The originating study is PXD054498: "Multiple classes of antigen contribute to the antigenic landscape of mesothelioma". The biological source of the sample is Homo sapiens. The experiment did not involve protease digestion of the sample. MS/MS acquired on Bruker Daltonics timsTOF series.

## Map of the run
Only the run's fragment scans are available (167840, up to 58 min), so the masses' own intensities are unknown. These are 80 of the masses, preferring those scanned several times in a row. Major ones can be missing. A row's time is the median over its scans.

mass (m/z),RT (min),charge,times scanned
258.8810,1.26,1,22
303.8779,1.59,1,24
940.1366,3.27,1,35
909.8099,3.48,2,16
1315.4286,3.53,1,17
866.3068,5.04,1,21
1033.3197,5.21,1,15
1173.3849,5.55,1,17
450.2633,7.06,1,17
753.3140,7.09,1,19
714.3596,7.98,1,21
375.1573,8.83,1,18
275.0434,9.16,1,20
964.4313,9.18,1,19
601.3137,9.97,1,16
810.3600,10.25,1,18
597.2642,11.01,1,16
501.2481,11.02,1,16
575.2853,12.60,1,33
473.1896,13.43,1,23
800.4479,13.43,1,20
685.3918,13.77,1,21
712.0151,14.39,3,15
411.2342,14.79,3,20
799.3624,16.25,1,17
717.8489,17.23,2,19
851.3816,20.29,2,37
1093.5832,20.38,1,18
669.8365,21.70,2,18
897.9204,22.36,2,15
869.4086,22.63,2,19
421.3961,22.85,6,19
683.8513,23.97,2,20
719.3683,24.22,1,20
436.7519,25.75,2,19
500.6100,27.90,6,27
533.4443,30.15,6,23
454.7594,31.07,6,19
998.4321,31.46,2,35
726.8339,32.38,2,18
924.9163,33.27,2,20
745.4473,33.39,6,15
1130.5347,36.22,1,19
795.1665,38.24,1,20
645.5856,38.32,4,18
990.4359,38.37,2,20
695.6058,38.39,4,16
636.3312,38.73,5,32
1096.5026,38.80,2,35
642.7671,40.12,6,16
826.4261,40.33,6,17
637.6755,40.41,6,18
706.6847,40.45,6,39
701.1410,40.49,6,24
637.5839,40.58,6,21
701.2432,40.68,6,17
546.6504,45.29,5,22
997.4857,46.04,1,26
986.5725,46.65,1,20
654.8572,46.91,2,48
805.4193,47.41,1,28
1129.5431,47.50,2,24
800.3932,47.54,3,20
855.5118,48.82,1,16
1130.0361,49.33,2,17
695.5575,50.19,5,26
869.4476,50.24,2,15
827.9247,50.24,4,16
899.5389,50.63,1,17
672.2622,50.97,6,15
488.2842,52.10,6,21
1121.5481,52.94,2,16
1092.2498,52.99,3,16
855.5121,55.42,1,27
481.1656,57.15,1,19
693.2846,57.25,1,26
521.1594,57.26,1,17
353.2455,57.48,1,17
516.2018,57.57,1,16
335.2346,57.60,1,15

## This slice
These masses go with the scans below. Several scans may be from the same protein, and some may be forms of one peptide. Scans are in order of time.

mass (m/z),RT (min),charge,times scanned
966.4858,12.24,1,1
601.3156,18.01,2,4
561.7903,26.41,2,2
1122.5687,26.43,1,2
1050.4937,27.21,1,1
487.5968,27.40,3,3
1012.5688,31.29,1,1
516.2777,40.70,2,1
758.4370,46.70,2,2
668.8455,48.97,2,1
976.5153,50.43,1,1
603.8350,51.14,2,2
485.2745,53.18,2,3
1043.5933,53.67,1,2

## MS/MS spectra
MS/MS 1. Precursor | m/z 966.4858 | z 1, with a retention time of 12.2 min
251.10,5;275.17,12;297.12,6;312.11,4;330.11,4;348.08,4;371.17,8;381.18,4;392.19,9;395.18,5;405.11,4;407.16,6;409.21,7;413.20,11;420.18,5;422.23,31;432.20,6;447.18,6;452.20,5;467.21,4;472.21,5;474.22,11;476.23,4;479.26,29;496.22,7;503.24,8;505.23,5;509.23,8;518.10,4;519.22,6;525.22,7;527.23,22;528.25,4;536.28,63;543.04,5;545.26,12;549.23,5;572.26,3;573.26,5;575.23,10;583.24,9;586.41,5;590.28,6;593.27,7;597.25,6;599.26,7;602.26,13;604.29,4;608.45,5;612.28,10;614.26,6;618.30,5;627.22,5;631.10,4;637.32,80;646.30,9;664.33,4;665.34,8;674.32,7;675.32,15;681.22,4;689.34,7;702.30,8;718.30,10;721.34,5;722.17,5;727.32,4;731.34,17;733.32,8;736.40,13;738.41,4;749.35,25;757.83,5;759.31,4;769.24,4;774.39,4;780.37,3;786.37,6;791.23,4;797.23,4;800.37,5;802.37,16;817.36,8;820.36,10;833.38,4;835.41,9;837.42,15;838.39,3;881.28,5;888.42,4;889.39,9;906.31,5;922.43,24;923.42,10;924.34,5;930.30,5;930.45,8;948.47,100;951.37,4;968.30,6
Interpreted peaks: 275.17 -> y(3), 422.23 -> y(4), 479.26 -> y(5), 527.23 -> b(6)-H2O, 536.28 -> y(6), 545.26 -> b(6), 637.32 -> y(7), 674.32 -> b(7)-H2O, 721.34 -> a(8), 731.34 -> b(8)-H2O, 736.40 -> y(8), 749.35 -> b(8), 802.37 -> b(9)-H2O, 820.36 -> b(9), 837.42 -> y(9), 948.47 -> precursor-H2O
Proposed sequence: ETVTGGFGAK
P(correct): 0.99
Not ruled out: -

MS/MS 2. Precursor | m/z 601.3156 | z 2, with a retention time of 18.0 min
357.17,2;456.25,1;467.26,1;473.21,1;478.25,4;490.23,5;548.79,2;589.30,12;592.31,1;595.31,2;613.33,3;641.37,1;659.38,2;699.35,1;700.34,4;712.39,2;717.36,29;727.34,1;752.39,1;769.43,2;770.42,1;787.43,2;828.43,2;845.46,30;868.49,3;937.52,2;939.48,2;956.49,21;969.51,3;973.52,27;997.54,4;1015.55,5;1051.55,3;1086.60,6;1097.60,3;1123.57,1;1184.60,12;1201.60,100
Interpreted peaks: 357.17 -> b(3), 467.26 -> b(4)-H2O, 473.21 -> y(3)-NH3, 478.25 -> y(7)-H2O++, 490.23 -> y(3), 589.30 -> y(4), 592.31 -> precursor-H2O++, 595.31 -> b(5)-H2O, 613.33 -> b(5), 699.35 -> y(5)-H2O, 700.34 -> y(5)-NH3, 712.39 -> b(6), 717.36 -> y(5), 828.43 -> y(6)-NH3, 845.46 -> y(6), 868.49 -> b(7), 956.49 -> y(7)-NH3, 973.52 -> y(7), 997.54 -> b(8), 1086.60 -> y(8)
Proposed sequence: DIQKQVREW
P(correct): 0.99
Not ruled out: -

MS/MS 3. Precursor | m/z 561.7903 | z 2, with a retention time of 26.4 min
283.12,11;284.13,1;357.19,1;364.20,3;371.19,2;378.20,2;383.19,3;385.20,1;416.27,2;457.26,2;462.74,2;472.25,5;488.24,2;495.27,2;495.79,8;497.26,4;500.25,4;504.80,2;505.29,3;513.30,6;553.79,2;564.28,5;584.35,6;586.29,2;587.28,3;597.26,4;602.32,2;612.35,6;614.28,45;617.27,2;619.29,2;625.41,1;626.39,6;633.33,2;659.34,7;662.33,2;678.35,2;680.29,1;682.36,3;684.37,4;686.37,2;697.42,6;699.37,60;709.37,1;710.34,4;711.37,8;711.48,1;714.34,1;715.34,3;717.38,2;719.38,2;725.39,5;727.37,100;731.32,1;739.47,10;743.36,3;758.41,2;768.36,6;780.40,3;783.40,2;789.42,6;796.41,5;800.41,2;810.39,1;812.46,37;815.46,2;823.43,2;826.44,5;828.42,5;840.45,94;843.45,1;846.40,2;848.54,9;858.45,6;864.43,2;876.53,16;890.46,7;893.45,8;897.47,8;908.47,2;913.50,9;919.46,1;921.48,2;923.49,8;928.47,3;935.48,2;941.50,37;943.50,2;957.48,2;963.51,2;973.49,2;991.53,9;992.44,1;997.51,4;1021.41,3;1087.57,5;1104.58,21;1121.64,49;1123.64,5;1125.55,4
Interpreted peaks: 283.12 -> y(2), 284.13 -> y(2) M+1, 364.20 -> b(6)++, 371.19 -> b(3), 378.20 -> y(3)-H2O, 462.74 -> b(8)-NH3++, 472.25 -> a(4), 495.27 -> y(8)-H2O++, 500.25 -> b(4), 586.29 -> a(5), 597.26 -> b(5)-NH3, 614.28 -> b(5), 699.37 -> a(6), 709.37 -> b(6)-H2O, 710.34 -> b(6)-NH3, 727.37 -> b(6), 812.46 -> a(7), 823.43 -> b(7)-NH3, 840.45 -> b(7), 890.46 -> y(7)-H2O, 908.47 -> y(7), 913.50 -> a(8), 923.49 -> b(8)-H2O, 941.50 -> b(8)
Proposed sequence: DVRENIITY
P(correct): 0.99
Not ruled out: -
Likely interfering peptide: WGKVNVDEVGGEALGR, 3+, precursor 562.62. Ions: 602.32 -> y(6), 659.34 -> y(7), 684.37 -> b(6), 758.41 -> y(8)

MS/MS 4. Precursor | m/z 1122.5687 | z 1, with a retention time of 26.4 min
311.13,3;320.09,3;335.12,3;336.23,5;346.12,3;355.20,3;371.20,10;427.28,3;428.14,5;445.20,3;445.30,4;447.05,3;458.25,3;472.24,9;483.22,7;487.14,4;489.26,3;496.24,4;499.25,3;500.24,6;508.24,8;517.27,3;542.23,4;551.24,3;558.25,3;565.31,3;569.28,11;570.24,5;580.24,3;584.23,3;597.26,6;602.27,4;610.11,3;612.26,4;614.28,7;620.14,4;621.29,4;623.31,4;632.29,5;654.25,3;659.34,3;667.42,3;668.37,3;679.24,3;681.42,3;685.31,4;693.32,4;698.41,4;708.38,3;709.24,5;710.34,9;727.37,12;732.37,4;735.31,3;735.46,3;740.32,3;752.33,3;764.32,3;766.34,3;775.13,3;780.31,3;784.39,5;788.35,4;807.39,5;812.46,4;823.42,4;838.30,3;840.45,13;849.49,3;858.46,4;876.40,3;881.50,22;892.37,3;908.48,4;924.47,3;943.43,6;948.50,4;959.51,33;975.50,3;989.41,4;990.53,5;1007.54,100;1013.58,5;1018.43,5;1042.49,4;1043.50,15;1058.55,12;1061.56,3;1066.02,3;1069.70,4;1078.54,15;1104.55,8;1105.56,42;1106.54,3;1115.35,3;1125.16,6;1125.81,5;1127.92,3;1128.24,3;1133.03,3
The same neutral mass as scan 3, in a different charge state and at about the same time. Shared peaks include scan 3's b(3), b(4), b(5), b(6), b(7) and y(7).
Interpreted peaks: 371.20 -> b(3), 472.24 -> a(4), 483.22 -> b(4)-NH3, 499.25 -> internal VREN, 500.24 -> b(4), 597.26 -> b(5)-NH3, 614.28 -> b(5), 710.34 -> b(6)-NH3, 727.37 -> b(6), 812.46 -> a(7), 823.42 -> b(7)-NH3, 840.45 -> b(7), 908.48 -> y(7), 924.47 -> b(8)-NH3, 990.53 -> y(8)-NH3, 1007.54 -> y(8), 1104.55 -> precursor-H2O, 1105.56 -> precursor-NH3, 1106.54 -> precursor-NH3 M+1
Proposed sequence: DVRENIITY
P(correct): 0.99
Not ruled out: -

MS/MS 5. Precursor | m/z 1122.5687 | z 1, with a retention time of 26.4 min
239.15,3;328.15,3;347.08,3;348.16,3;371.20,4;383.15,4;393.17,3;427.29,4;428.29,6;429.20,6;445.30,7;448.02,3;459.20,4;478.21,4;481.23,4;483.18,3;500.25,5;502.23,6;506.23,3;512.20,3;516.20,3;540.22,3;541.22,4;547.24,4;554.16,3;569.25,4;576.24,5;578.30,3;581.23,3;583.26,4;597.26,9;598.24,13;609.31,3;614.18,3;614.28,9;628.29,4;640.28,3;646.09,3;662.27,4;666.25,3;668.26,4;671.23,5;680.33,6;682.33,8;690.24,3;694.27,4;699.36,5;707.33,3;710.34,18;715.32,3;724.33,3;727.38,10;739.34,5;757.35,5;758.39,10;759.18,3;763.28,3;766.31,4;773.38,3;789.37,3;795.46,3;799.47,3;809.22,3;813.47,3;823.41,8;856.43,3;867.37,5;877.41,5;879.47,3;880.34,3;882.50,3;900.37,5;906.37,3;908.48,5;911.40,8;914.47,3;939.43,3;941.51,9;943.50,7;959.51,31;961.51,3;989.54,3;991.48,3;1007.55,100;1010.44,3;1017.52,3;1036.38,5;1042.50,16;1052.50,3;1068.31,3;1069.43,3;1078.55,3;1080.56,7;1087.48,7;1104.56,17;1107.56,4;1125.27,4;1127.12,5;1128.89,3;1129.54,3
Same precursor as scan 4 and at about the same time. Shared peaks include that scan's b(3), b(4), b(5), b(6), y(7) and y(8).
Interpreted peaks: 371.20 -> b(3), 500.25 -> b(4), 597.26 -> b(5)-NH3, 614.28 -> b(5), 710.34 -> b(6)-NH3, 727.38 -> b(6), 823.41 -> b(7)-NH3, 908.48 -> y(7), 941.51 -> b(8), 989.54 -> y(8)-H2O, 1007.55 -> y(8), 1104.56 -> precursor-H2O
Proposed sequence: DVRENIITY
P(correct): 0.99
Not ruled out: -

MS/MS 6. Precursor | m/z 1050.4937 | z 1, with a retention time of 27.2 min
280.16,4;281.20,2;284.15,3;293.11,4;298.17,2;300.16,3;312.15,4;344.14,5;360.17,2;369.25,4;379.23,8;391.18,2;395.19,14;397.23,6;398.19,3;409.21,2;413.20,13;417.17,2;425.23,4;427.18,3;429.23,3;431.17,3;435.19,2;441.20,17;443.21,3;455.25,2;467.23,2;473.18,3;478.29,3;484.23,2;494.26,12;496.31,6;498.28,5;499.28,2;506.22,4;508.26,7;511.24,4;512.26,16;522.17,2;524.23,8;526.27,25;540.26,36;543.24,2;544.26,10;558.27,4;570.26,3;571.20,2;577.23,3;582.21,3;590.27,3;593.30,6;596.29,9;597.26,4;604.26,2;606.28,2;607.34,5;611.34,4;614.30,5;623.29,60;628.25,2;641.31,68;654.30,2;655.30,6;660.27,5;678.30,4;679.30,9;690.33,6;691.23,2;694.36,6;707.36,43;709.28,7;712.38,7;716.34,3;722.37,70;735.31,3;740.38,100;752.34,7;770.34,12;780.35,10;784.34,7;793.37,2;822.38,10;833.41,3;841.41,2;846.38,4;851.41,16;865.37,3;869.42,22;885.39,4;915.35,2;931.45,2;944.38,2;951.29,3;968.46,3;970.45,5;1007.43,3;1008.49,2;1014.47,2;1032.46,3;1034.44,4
Interpreted peaks: 293.11 -> y(2)-H2O, 298.17 -> internal PVT, 312.15 -> internal DPV, 344.14 -> b(3), 413.20 -> a(4), 429.23 -> internal VTVE, 441.20 -> b(4), 511.24 -> y(4), 512.26 -> a(5), 540.26 -> b(5), 623.29 -> b(6)-H2O, 641.31 -> b(6), 707.36 -> y(6), 712.38 -> a(7), 722.37 -> b(7)-H2O, 740.38 -> b(7), 822.38 -> y(7), 841.41 -> a(8), 851.41 -> b(8)-H2O, 869.42 -> b(8)
Proposed sequence: VEDPVTVEY
P(correct): 0.99
Not ruled out: -

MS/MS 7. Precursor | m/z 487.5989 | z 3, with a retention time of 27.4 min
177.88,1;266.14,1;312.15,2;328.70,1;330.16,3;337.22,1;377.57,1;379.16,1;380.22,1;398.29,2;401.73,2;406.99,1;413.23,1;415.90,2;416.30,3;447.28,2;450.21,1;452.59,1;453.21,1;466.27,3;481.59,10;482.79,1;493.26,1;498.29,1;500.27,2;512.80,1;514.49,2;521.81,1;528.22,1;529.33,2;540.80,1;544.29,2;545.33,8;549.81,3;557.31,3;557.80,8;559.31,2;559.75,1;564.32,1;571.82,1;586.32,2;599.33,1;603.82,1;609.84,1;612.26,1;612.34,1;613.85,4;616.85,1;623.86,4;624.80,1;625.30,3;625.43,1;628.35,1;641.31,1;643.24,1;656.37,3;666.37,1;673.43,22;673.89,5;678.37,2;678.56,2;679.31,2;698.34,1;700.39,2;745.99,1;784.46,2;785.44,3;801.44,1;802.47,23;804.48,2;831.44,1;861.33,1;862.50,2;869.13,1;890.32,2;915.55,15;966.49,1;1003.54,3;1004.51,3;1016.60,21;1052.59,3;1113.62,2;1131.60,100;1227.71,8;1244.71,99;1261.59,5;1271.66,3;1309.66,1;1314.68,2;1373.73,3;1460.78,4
Interpreted peaks: 312.15 -> b(3)-H2O, 328.70 -> y(5)-NH3++, 330.16 -> b(3), 337.22 -> y(5)++, 398.29 -> y(3)-H2O, 416.30 -> y(3), 450.21 -> b(8)-NH3++, 481.59 -> precursor-H2O+++, 500.27 -> internal IEKE, 528.22 -> b(5)-H2O, 545.33 -> y(4), 557.31 -> y(9)-H2O++, 557.80 -> y(9)-NH3++, 613.85 -> y(10)-H2O++, 641.31 -> b(6)-H2O, 673.43 -> y(5), 784.46 -> y(6)-H2O, 785.44 -> y(6)-NH3, 802.47 -> y(6), 915.55 -> y(7), 1016.60 -> y(8), 1113.62 -> y(9)-H2O, 1244.71 -> y(10), 1314.68 -> b(11), 1460.78 -> precursor
Proposed sequence: DTIDTIEKEIRK
P(correct): 0.99
Not ruled out: -

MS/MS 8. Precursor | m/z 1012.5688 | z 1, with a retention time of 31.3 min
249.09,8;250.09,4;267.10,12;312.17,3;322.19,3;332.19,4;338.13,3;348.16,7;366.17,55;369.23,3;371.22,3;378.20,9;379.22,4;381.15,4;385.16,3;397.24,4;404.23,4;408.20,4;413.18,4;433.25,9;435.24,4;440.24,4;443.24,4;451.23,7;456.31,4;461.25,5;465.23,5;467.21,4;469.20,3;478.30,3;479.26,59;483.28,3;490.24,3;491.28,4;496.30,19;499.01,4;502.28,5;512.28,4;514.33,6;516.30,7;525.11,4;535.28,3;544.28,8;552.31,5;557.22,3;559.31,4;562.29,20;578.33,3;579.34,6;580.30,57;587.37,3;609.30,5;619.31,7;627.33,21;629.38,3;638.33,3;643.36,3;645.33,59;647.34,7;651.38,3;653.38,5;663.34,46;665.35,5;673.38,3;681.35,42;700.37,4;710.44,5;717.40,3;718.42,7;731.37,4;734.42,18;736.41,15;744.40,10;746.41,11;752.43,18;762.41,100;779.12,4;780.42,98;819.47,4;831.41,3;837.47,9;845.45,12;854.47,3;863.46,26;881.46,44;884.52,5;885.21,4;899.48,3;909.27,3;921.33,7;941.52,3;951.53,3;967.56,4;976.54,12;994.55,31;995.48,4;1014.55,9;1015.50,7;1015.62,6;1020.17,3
Interpreted peaks: 267.10 -> b(2), 366.17 -> b(3), 433.25 -> y(4), 461.25 -> b(4)-H2O, 479.26 -> b(4), 516.30 -> y(5)-H2O, 552.31 -> a(5), 562.29 -> b(5)-H2O, 580.30 -> b(5), 629.38 -> y(6)-H2O, 663.34 -> b(6)-H2O, 681.35 -> b(6), 752.43 -> a(7), 762.41 -> b(7)-H2O, 780.42 -> b(7), 863.46 -> b(8)-H2O, 881.46 -> b(8), 994.55 -> precursor-H2O
Proposed sequence: EHVLTTVTL
P(correct): 0.99
Not ruled out: -

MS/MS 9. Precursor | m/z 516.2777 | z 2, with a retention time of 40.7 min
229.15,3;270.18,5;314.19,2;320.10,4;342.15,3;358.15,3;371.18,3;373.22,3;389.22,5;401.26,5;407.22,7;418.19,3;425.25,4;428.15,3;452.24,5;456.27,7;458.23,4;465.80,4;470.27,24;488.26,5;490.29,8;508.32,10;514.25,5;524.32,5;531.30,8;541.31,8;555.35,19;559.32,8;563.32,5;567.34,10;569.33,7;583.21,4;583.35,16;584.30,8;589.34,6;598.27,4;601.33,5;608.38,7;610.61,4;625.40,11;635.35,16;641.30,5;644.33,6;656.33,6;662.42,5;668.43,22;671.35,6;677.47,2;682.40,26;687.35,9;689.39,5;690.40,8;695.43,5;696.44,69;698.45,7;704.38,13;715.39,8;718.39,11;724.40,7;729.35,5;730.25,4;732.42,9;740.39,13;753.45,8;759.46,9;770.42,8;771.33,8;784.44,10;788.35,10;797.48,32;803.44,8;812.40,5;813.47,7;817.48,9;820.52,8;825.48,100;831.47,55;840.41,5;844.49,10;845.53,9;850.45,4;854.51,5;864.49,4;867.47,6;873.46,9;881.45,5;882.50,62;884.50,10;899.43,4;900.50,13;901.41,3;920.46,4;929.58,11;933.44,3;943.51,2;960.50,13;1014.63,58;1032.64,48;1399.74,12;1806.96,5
Interpreted peaks: 407.22 -> y(7)-H2O++, 470.27 -> b(4), 555.35 -> a(5), 583.35 -> b(5), 668.43 -> a(6), 696.44 -> b(6), 718.39 -> y(6), 797.48 -> a(7), 813.47 -> y(7)-H2O, 825.48 -> b(7), 831.47 -> y(7), 854.51 -> a(8), 864.49 -> b(8)-H2O, 882.50 -> b(8), 960.50 -> y(8)
Proposed sequence: AELRLLEGM
P(correct): 0.99
Not ruled out: -

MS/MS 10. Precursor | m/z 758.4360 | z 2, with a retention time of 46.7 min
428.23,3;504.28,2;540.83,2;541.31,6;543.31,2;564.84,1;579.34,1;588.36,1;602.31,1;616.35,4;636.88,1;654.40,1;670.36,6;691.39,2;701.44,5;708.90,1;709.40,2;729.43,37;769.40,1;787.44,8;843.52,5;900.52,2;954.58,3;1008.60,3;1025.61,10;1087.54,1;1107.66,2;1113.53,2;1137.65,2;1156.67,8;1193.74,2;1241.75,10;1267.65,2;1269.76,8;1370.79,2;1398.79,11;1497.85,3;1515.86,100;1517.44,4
Interpreted peaks: 428.23 -> internal PKAM, 541.31 -> internal PKAMI, 588.36 -> a(5), 616.35 -> b(5), 670.36 -> internal PKAMIE, 691.39 -> b(12)-NH3++, 701.44 -> a(6), 729.43 -> b(6), 787.44 -> y(7), 900.52 -> y(8), 954.58 -> b(8), 1008.60 -> b(9)-NH3, 1025.61 -> b(9), 1156.67 -> b(10), 1241.75 -> a(11), 1269.76 -> b(11), 1370.79 -> a(12), 1398.79 -> b(12), 1515.86 -> precursor
Proposed sequence: FRAQLLPKAMIEV
P(correct): 0.98
Not ruled out: -

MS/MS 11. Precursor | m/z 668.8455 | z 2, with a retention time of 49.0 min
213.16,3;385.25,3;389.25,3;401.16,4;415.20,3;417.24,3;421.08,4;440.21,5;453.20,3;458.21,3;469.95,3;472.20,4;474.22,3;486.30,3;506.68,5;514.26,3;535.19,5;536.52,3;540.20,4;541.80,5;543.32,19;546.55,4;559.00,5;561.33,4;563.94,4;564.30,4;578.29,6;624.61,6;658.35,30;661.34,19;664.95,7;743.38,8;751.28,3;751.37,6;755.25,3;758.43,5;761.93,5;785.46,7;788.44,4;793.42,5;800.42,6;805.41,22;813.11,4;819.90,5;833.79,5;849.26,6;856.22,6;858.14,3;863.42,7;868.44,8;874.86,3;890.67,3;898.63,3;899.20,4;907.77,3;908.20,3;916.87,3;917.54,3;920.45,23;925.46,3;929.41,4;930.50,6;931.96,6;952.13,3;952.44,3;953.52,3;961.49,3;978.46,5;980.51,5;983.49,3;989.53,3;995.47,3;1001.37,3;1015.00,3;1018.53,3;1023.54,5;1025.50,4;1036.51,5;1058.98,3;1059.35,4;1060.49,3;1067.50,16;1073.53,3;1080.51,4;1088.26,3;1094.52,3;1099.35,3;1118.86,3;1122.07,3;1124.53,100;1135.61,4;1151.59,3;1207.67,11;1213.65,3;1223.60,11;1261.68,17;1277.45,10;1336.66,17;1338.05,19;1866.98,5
Interpreted peaks: 213.16 -> b(2), 385.25 -> y(3), 389.25 -> a(4), 417.24 -> b(4), 486.30 -> y(4), 514.26 -> b(5)-H2O, 543.32 -> y(5), 658.35 -> y(6), 661.34 -> b(6)-H2O, 805.41 -> y(7), 920.45 -> y(8), 952.44 -> b(9), 1067.50 -> y(9), 1124.53 -> y(10), 1223.60 -> y(11), 1336.66 -> precursor
Proposed sequence: IVGFDFDGTPRL
P(correct): 0.99
Not ruled out: -

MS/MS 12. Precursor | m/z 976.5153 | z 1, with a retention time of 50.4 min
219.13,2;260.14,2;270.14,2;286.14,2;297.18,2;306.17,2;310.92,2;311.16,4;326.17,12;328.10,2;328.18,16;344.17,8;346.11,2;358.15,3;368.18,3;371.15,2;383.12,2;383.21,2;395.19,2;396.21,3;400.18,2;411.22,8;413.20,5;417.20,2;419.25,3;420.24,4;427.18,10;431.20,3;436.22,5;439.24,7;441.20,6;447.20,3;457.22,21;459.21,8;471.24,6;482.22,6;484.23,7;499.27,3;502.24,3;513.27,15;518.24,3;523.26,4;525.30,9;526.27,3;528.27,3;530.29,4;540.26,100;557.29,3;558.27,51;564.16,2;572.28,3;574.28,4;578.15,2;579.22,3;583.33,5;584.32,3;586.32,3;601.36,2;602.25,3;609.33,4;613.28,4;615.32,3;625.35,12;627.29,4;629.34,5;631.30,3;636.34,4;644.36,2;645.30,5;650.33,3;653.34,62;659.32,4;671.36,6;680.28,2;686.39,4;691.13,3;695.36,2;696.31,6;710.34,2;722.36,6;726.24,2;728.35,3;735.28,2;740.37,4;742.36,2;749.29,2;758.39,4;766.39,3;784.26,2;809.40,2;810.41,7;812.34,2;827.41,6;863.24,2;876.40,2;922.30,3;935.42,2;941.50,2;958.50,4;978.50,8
Interpreted peaks: 219.13 -> y(2), 419.25 -> y(4), 471.24 -> b(4), 540.26 -> b(5)-H2O, 558.27 -> b(5), 653.34 -> b(6)-H2O, 671.36 -> b(6), 740.37 -> b(7)-H2O, 758.39 -> b(7), 827.41 -> b(8)-H2O, 958.50 -> precursor-H2O
Proposed sequence: LEIDSLSSL
P(correct): 0.90
Not ruled out: -

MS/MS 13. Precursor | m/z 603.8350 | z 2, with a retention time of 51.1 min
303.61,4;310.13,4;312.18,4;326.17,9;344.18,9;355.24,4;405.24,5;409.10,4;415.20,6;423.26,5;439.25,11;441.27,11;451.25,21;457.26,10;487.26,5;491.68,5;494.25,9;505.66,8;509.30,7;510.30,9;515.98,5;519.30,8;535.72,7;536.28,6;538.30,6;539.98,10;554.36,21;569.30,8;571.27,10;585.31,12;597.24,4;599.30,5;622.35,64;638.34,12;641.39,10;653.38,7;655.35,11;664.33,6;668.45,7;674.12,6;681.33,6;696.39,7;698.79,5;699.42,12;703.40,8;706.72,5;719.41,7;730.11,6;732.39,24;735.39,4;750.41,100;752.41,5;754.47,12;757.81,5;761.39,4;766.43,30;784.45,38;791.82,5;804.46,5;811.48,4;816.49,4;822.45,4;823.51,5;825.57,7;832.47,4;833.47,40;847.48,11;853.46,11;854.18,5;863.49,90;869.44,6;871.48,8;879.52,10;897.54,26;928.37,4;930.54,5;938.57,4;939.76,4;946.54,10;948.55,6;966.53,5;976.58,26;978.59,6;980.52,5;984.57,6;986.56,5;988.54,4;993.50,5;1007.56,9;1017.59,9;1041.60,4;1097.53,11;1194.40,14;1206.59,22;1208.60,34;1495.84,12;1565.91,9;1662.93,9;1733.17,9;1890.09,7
Interpreted peaks: 310.13 -> y(3), 326.17 -> b(3)-H2O, 344.18 -> b(3), 355.24 -> internal IIQ, 439.25 -> b(4)-H2O, 457.26 -> b(4), 622.35 -> y(6), 696.39 -> b(6)-NH3, 750.41 -> y(7), 766.43 -> b(7)-H2O, 784.45 -> b(7), 863.49 -> y(8), 879.52 -> b(8)-H2O, 897.54 -> b(8), 976.58 -> y(9), 984.57 -> b(9)
Proposed sequence: ETIIQKAISGF
P(correct): 0.99
Not ruled out: -

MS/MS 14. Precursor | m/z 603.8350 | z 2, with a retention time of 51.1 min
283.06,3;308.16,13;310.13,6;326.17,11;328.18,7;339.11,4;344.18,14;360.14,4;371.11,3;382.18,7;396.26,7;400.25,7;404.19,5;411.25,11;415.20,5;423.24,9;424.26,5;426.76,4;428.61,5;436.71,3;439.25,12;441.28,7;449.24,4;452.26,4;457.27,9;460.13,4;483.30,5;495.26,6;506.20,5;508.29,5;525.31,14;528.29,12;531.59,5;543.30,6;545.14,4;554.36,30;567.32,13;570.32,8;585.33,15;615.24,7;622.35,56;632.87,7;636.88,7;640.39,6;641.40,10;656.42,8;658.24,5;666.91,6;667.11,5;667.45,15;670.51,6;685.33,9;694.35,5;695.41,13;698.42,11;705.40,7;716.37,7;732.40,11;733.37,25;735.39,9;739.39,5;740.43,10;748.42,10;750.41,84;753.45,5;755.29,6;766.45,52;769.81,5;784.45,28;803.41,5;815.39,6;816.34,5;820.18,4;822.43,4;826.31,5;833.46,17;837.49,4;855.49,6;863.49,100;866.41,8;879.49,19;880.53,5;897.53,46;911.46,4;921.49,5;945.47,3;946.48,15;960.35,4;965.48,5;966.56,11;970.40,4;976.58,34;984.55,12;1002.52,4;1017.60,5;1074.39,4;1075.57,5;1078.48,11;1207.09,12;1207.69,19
The same precursor as scan 13 and at about the same time. The peaks in common include that scan's b(7), b(8), b(9), y(3), y(6), y(7), y(8) and y(9).
Interpreted peaks: 310.13 -> y(3), 326.17 -> b(3)-H2O, 344.18 -> b(3), 400.25 -> internal KAIS, 423.24 -> y(8)-H2O++, 439.25 -> b(4)-H2O, 441.28 -> internal IQKA, 457.27 -> b(4), 567.32 -> b(5)-H2O, 585.33 -> b(5), 622.35 -> y(6), 695.41 -> b(6)-H2O, 732.40 -> y(7)-H2O, 733.37 -> y(7)-NH3, 750.41 -> y(7), 766.45 -> b(7)-H2O, 784.45 -> b(7), 863.49 -> y(8), 879.49 -> b(8)-H2O, 880.53 -> b(8)-NH3, 897.53 -> b(8), 966.56 -> b(9)-H2O, 976.58 -> y(9), 984.55 -> b(9)
Proposed sequence: ETIIQKAISGF
P(correct): 0.99
Not ruled out: -

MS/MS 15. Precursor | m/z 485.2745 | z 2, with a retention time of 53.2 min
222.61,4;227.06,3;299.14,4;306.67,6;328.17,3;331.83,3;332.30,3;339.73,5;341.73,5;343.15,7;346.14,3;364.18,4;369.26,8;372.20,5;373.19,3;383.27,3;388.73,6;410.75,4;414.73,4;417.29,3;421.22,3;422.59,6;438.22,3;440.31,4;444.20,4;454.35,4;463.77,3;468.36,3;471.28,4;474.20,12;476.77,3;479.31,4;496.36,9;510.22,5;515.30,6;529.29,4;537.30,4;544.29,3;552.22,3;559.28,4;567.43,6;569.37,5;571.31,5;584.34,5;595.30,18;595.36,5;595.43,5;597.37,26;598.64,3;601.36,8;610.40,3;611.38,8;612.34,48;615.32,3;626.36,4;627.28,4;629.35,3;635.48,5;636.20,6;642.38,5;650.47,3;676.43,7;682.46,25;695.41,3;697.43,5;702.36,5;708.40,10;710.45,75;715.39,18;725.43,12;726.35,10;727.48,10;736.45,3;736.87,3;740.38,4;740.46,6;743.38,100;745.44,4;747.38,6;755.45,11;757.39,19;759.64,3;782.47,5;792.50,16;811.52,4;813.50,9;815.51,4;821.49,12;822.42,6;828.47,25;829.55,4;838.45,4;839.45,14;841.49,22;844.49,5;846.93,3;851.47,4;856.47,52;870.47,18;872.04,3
Interpreted peaks: nothing assigned
Proposed sequence: no confident match

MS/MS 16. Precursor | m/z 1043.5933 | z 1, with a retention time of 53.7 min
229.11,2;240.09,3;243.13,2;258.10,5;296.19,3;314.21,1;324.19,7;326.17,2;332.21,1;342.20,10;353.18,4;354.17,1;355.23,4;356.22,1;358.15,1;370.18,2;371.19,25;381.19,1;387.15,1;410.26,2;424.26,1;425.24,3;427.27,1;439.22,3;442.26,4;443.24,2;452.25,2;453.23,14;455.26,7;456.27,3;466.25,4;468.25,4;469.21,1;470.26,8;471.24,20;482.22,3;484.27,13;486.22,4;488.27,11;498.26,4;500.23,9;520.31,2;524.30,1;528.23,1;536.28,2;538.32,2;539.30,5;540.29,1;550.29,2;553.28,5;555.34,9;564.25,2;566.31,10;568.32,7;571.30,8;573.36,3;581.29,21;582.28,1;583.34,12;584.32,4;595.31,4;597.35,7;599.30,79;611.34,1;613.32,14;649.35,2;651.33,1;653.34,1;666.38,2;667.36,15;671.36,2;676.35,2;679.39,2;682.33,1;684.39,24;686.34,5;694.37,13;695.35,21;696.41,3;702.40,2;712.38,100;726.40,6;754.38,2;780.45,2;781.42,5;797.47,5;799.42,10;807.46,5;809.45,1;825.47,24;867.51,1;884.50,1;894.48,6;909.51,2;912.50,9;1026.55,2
Interpreted peaks: 240.09 -> internal EQ-H2O, 243.13 -> internal IE, 258.10 -> internal EQ, 332.21 -> y(3), 342.20 -> b(3), 353.18 -> internal IEQ-H2O, 355.23 -> internal QII, 371.19 -> internal IEQ, 442.26 -> internal QIIS, 443.24 -> a(4), 453.23 -> b(4)-H2O, 470.26 -> internal VIEQ, 471.24 -> b(4), 484.27 -> internal IEQI, 555.34 -> y(5)-H2O, 571.30 -> a(5), 573.36 -> y(5), 581.29 -> b(5)-H2O, 582.28 -> b(5)-NH3, 599.30 -> b(5), 684.39 -> y(6)-H2O, 694.37 -> b(6)-H2O, 695.35 -> b(6)-NH3, 702.40 -> y(6), 712.38 -> b(6), 797.47 -> y(7)-H2O, 807.46 -> b(7)-H2O, 825.47 -> b(7), 884.50 -> a(8), 894.48 -> b(8)-H2O, 912.50 -> b(8), 1026.55 -> precursor-NH3
Proposed sequence: EVIEQIISL
P(correct): 0.99
Not ruled out: -

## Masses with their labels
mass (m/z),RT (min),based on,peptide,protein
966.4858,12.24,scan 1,ETVTGGFGAK,CCDC86
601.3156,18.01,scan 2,DIQKQVREW,DHCR24
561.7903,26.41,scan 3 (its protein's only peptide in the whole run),DVRENIITY,CDH11 (or a close relative) (rests on one peptide)
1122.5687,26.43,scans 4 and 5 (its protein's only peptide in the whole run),DVRENIITY,CDH11 (or a close relative) (rests on one peptide)
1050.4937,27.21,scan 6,VEDPVTVEY,PSMA7 (or a close relative)
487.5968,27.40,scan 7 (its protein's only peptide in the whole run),DTIDTIEKEIRK,USP15 (rests on one peptide)
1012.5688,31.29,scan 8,EHVLTTVTL,ATG9A
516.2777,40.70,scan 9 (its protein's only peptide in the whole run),AELRLLEGM,FES (rests on one peptide)
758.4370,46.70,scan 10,FRAQLLPKAMIEV,GBF1
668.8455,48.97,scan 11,IVGFDFDGTPRL,PSMA7
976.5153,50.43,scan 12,LEIDSLSSL,ZYX
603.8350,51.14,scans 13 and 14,ETIIQKAISGF,GBF1
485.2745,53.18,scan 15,no label,-
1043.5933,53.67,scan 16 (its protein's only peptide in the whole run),EVIEQIISL,BRWD1 (rests on one peptide)

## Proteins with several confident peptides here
- Scans 6 and 11: 2 peptides of Proteasome subunit alpha type-7 (PSMA7, O14818). These scans cover residues 98-106 and 133-144 of its 248 residues. 1 of the peptides could also come from a close relative.
- Scans 10, 13 and 14: 2 peptides of Golgi-specific brefeldin A-resistance guanine nucleotide exchange factor 1 (GBF1, Q92538). These scans cover residues 949-959 and 1039-1051 of its 1860 residues.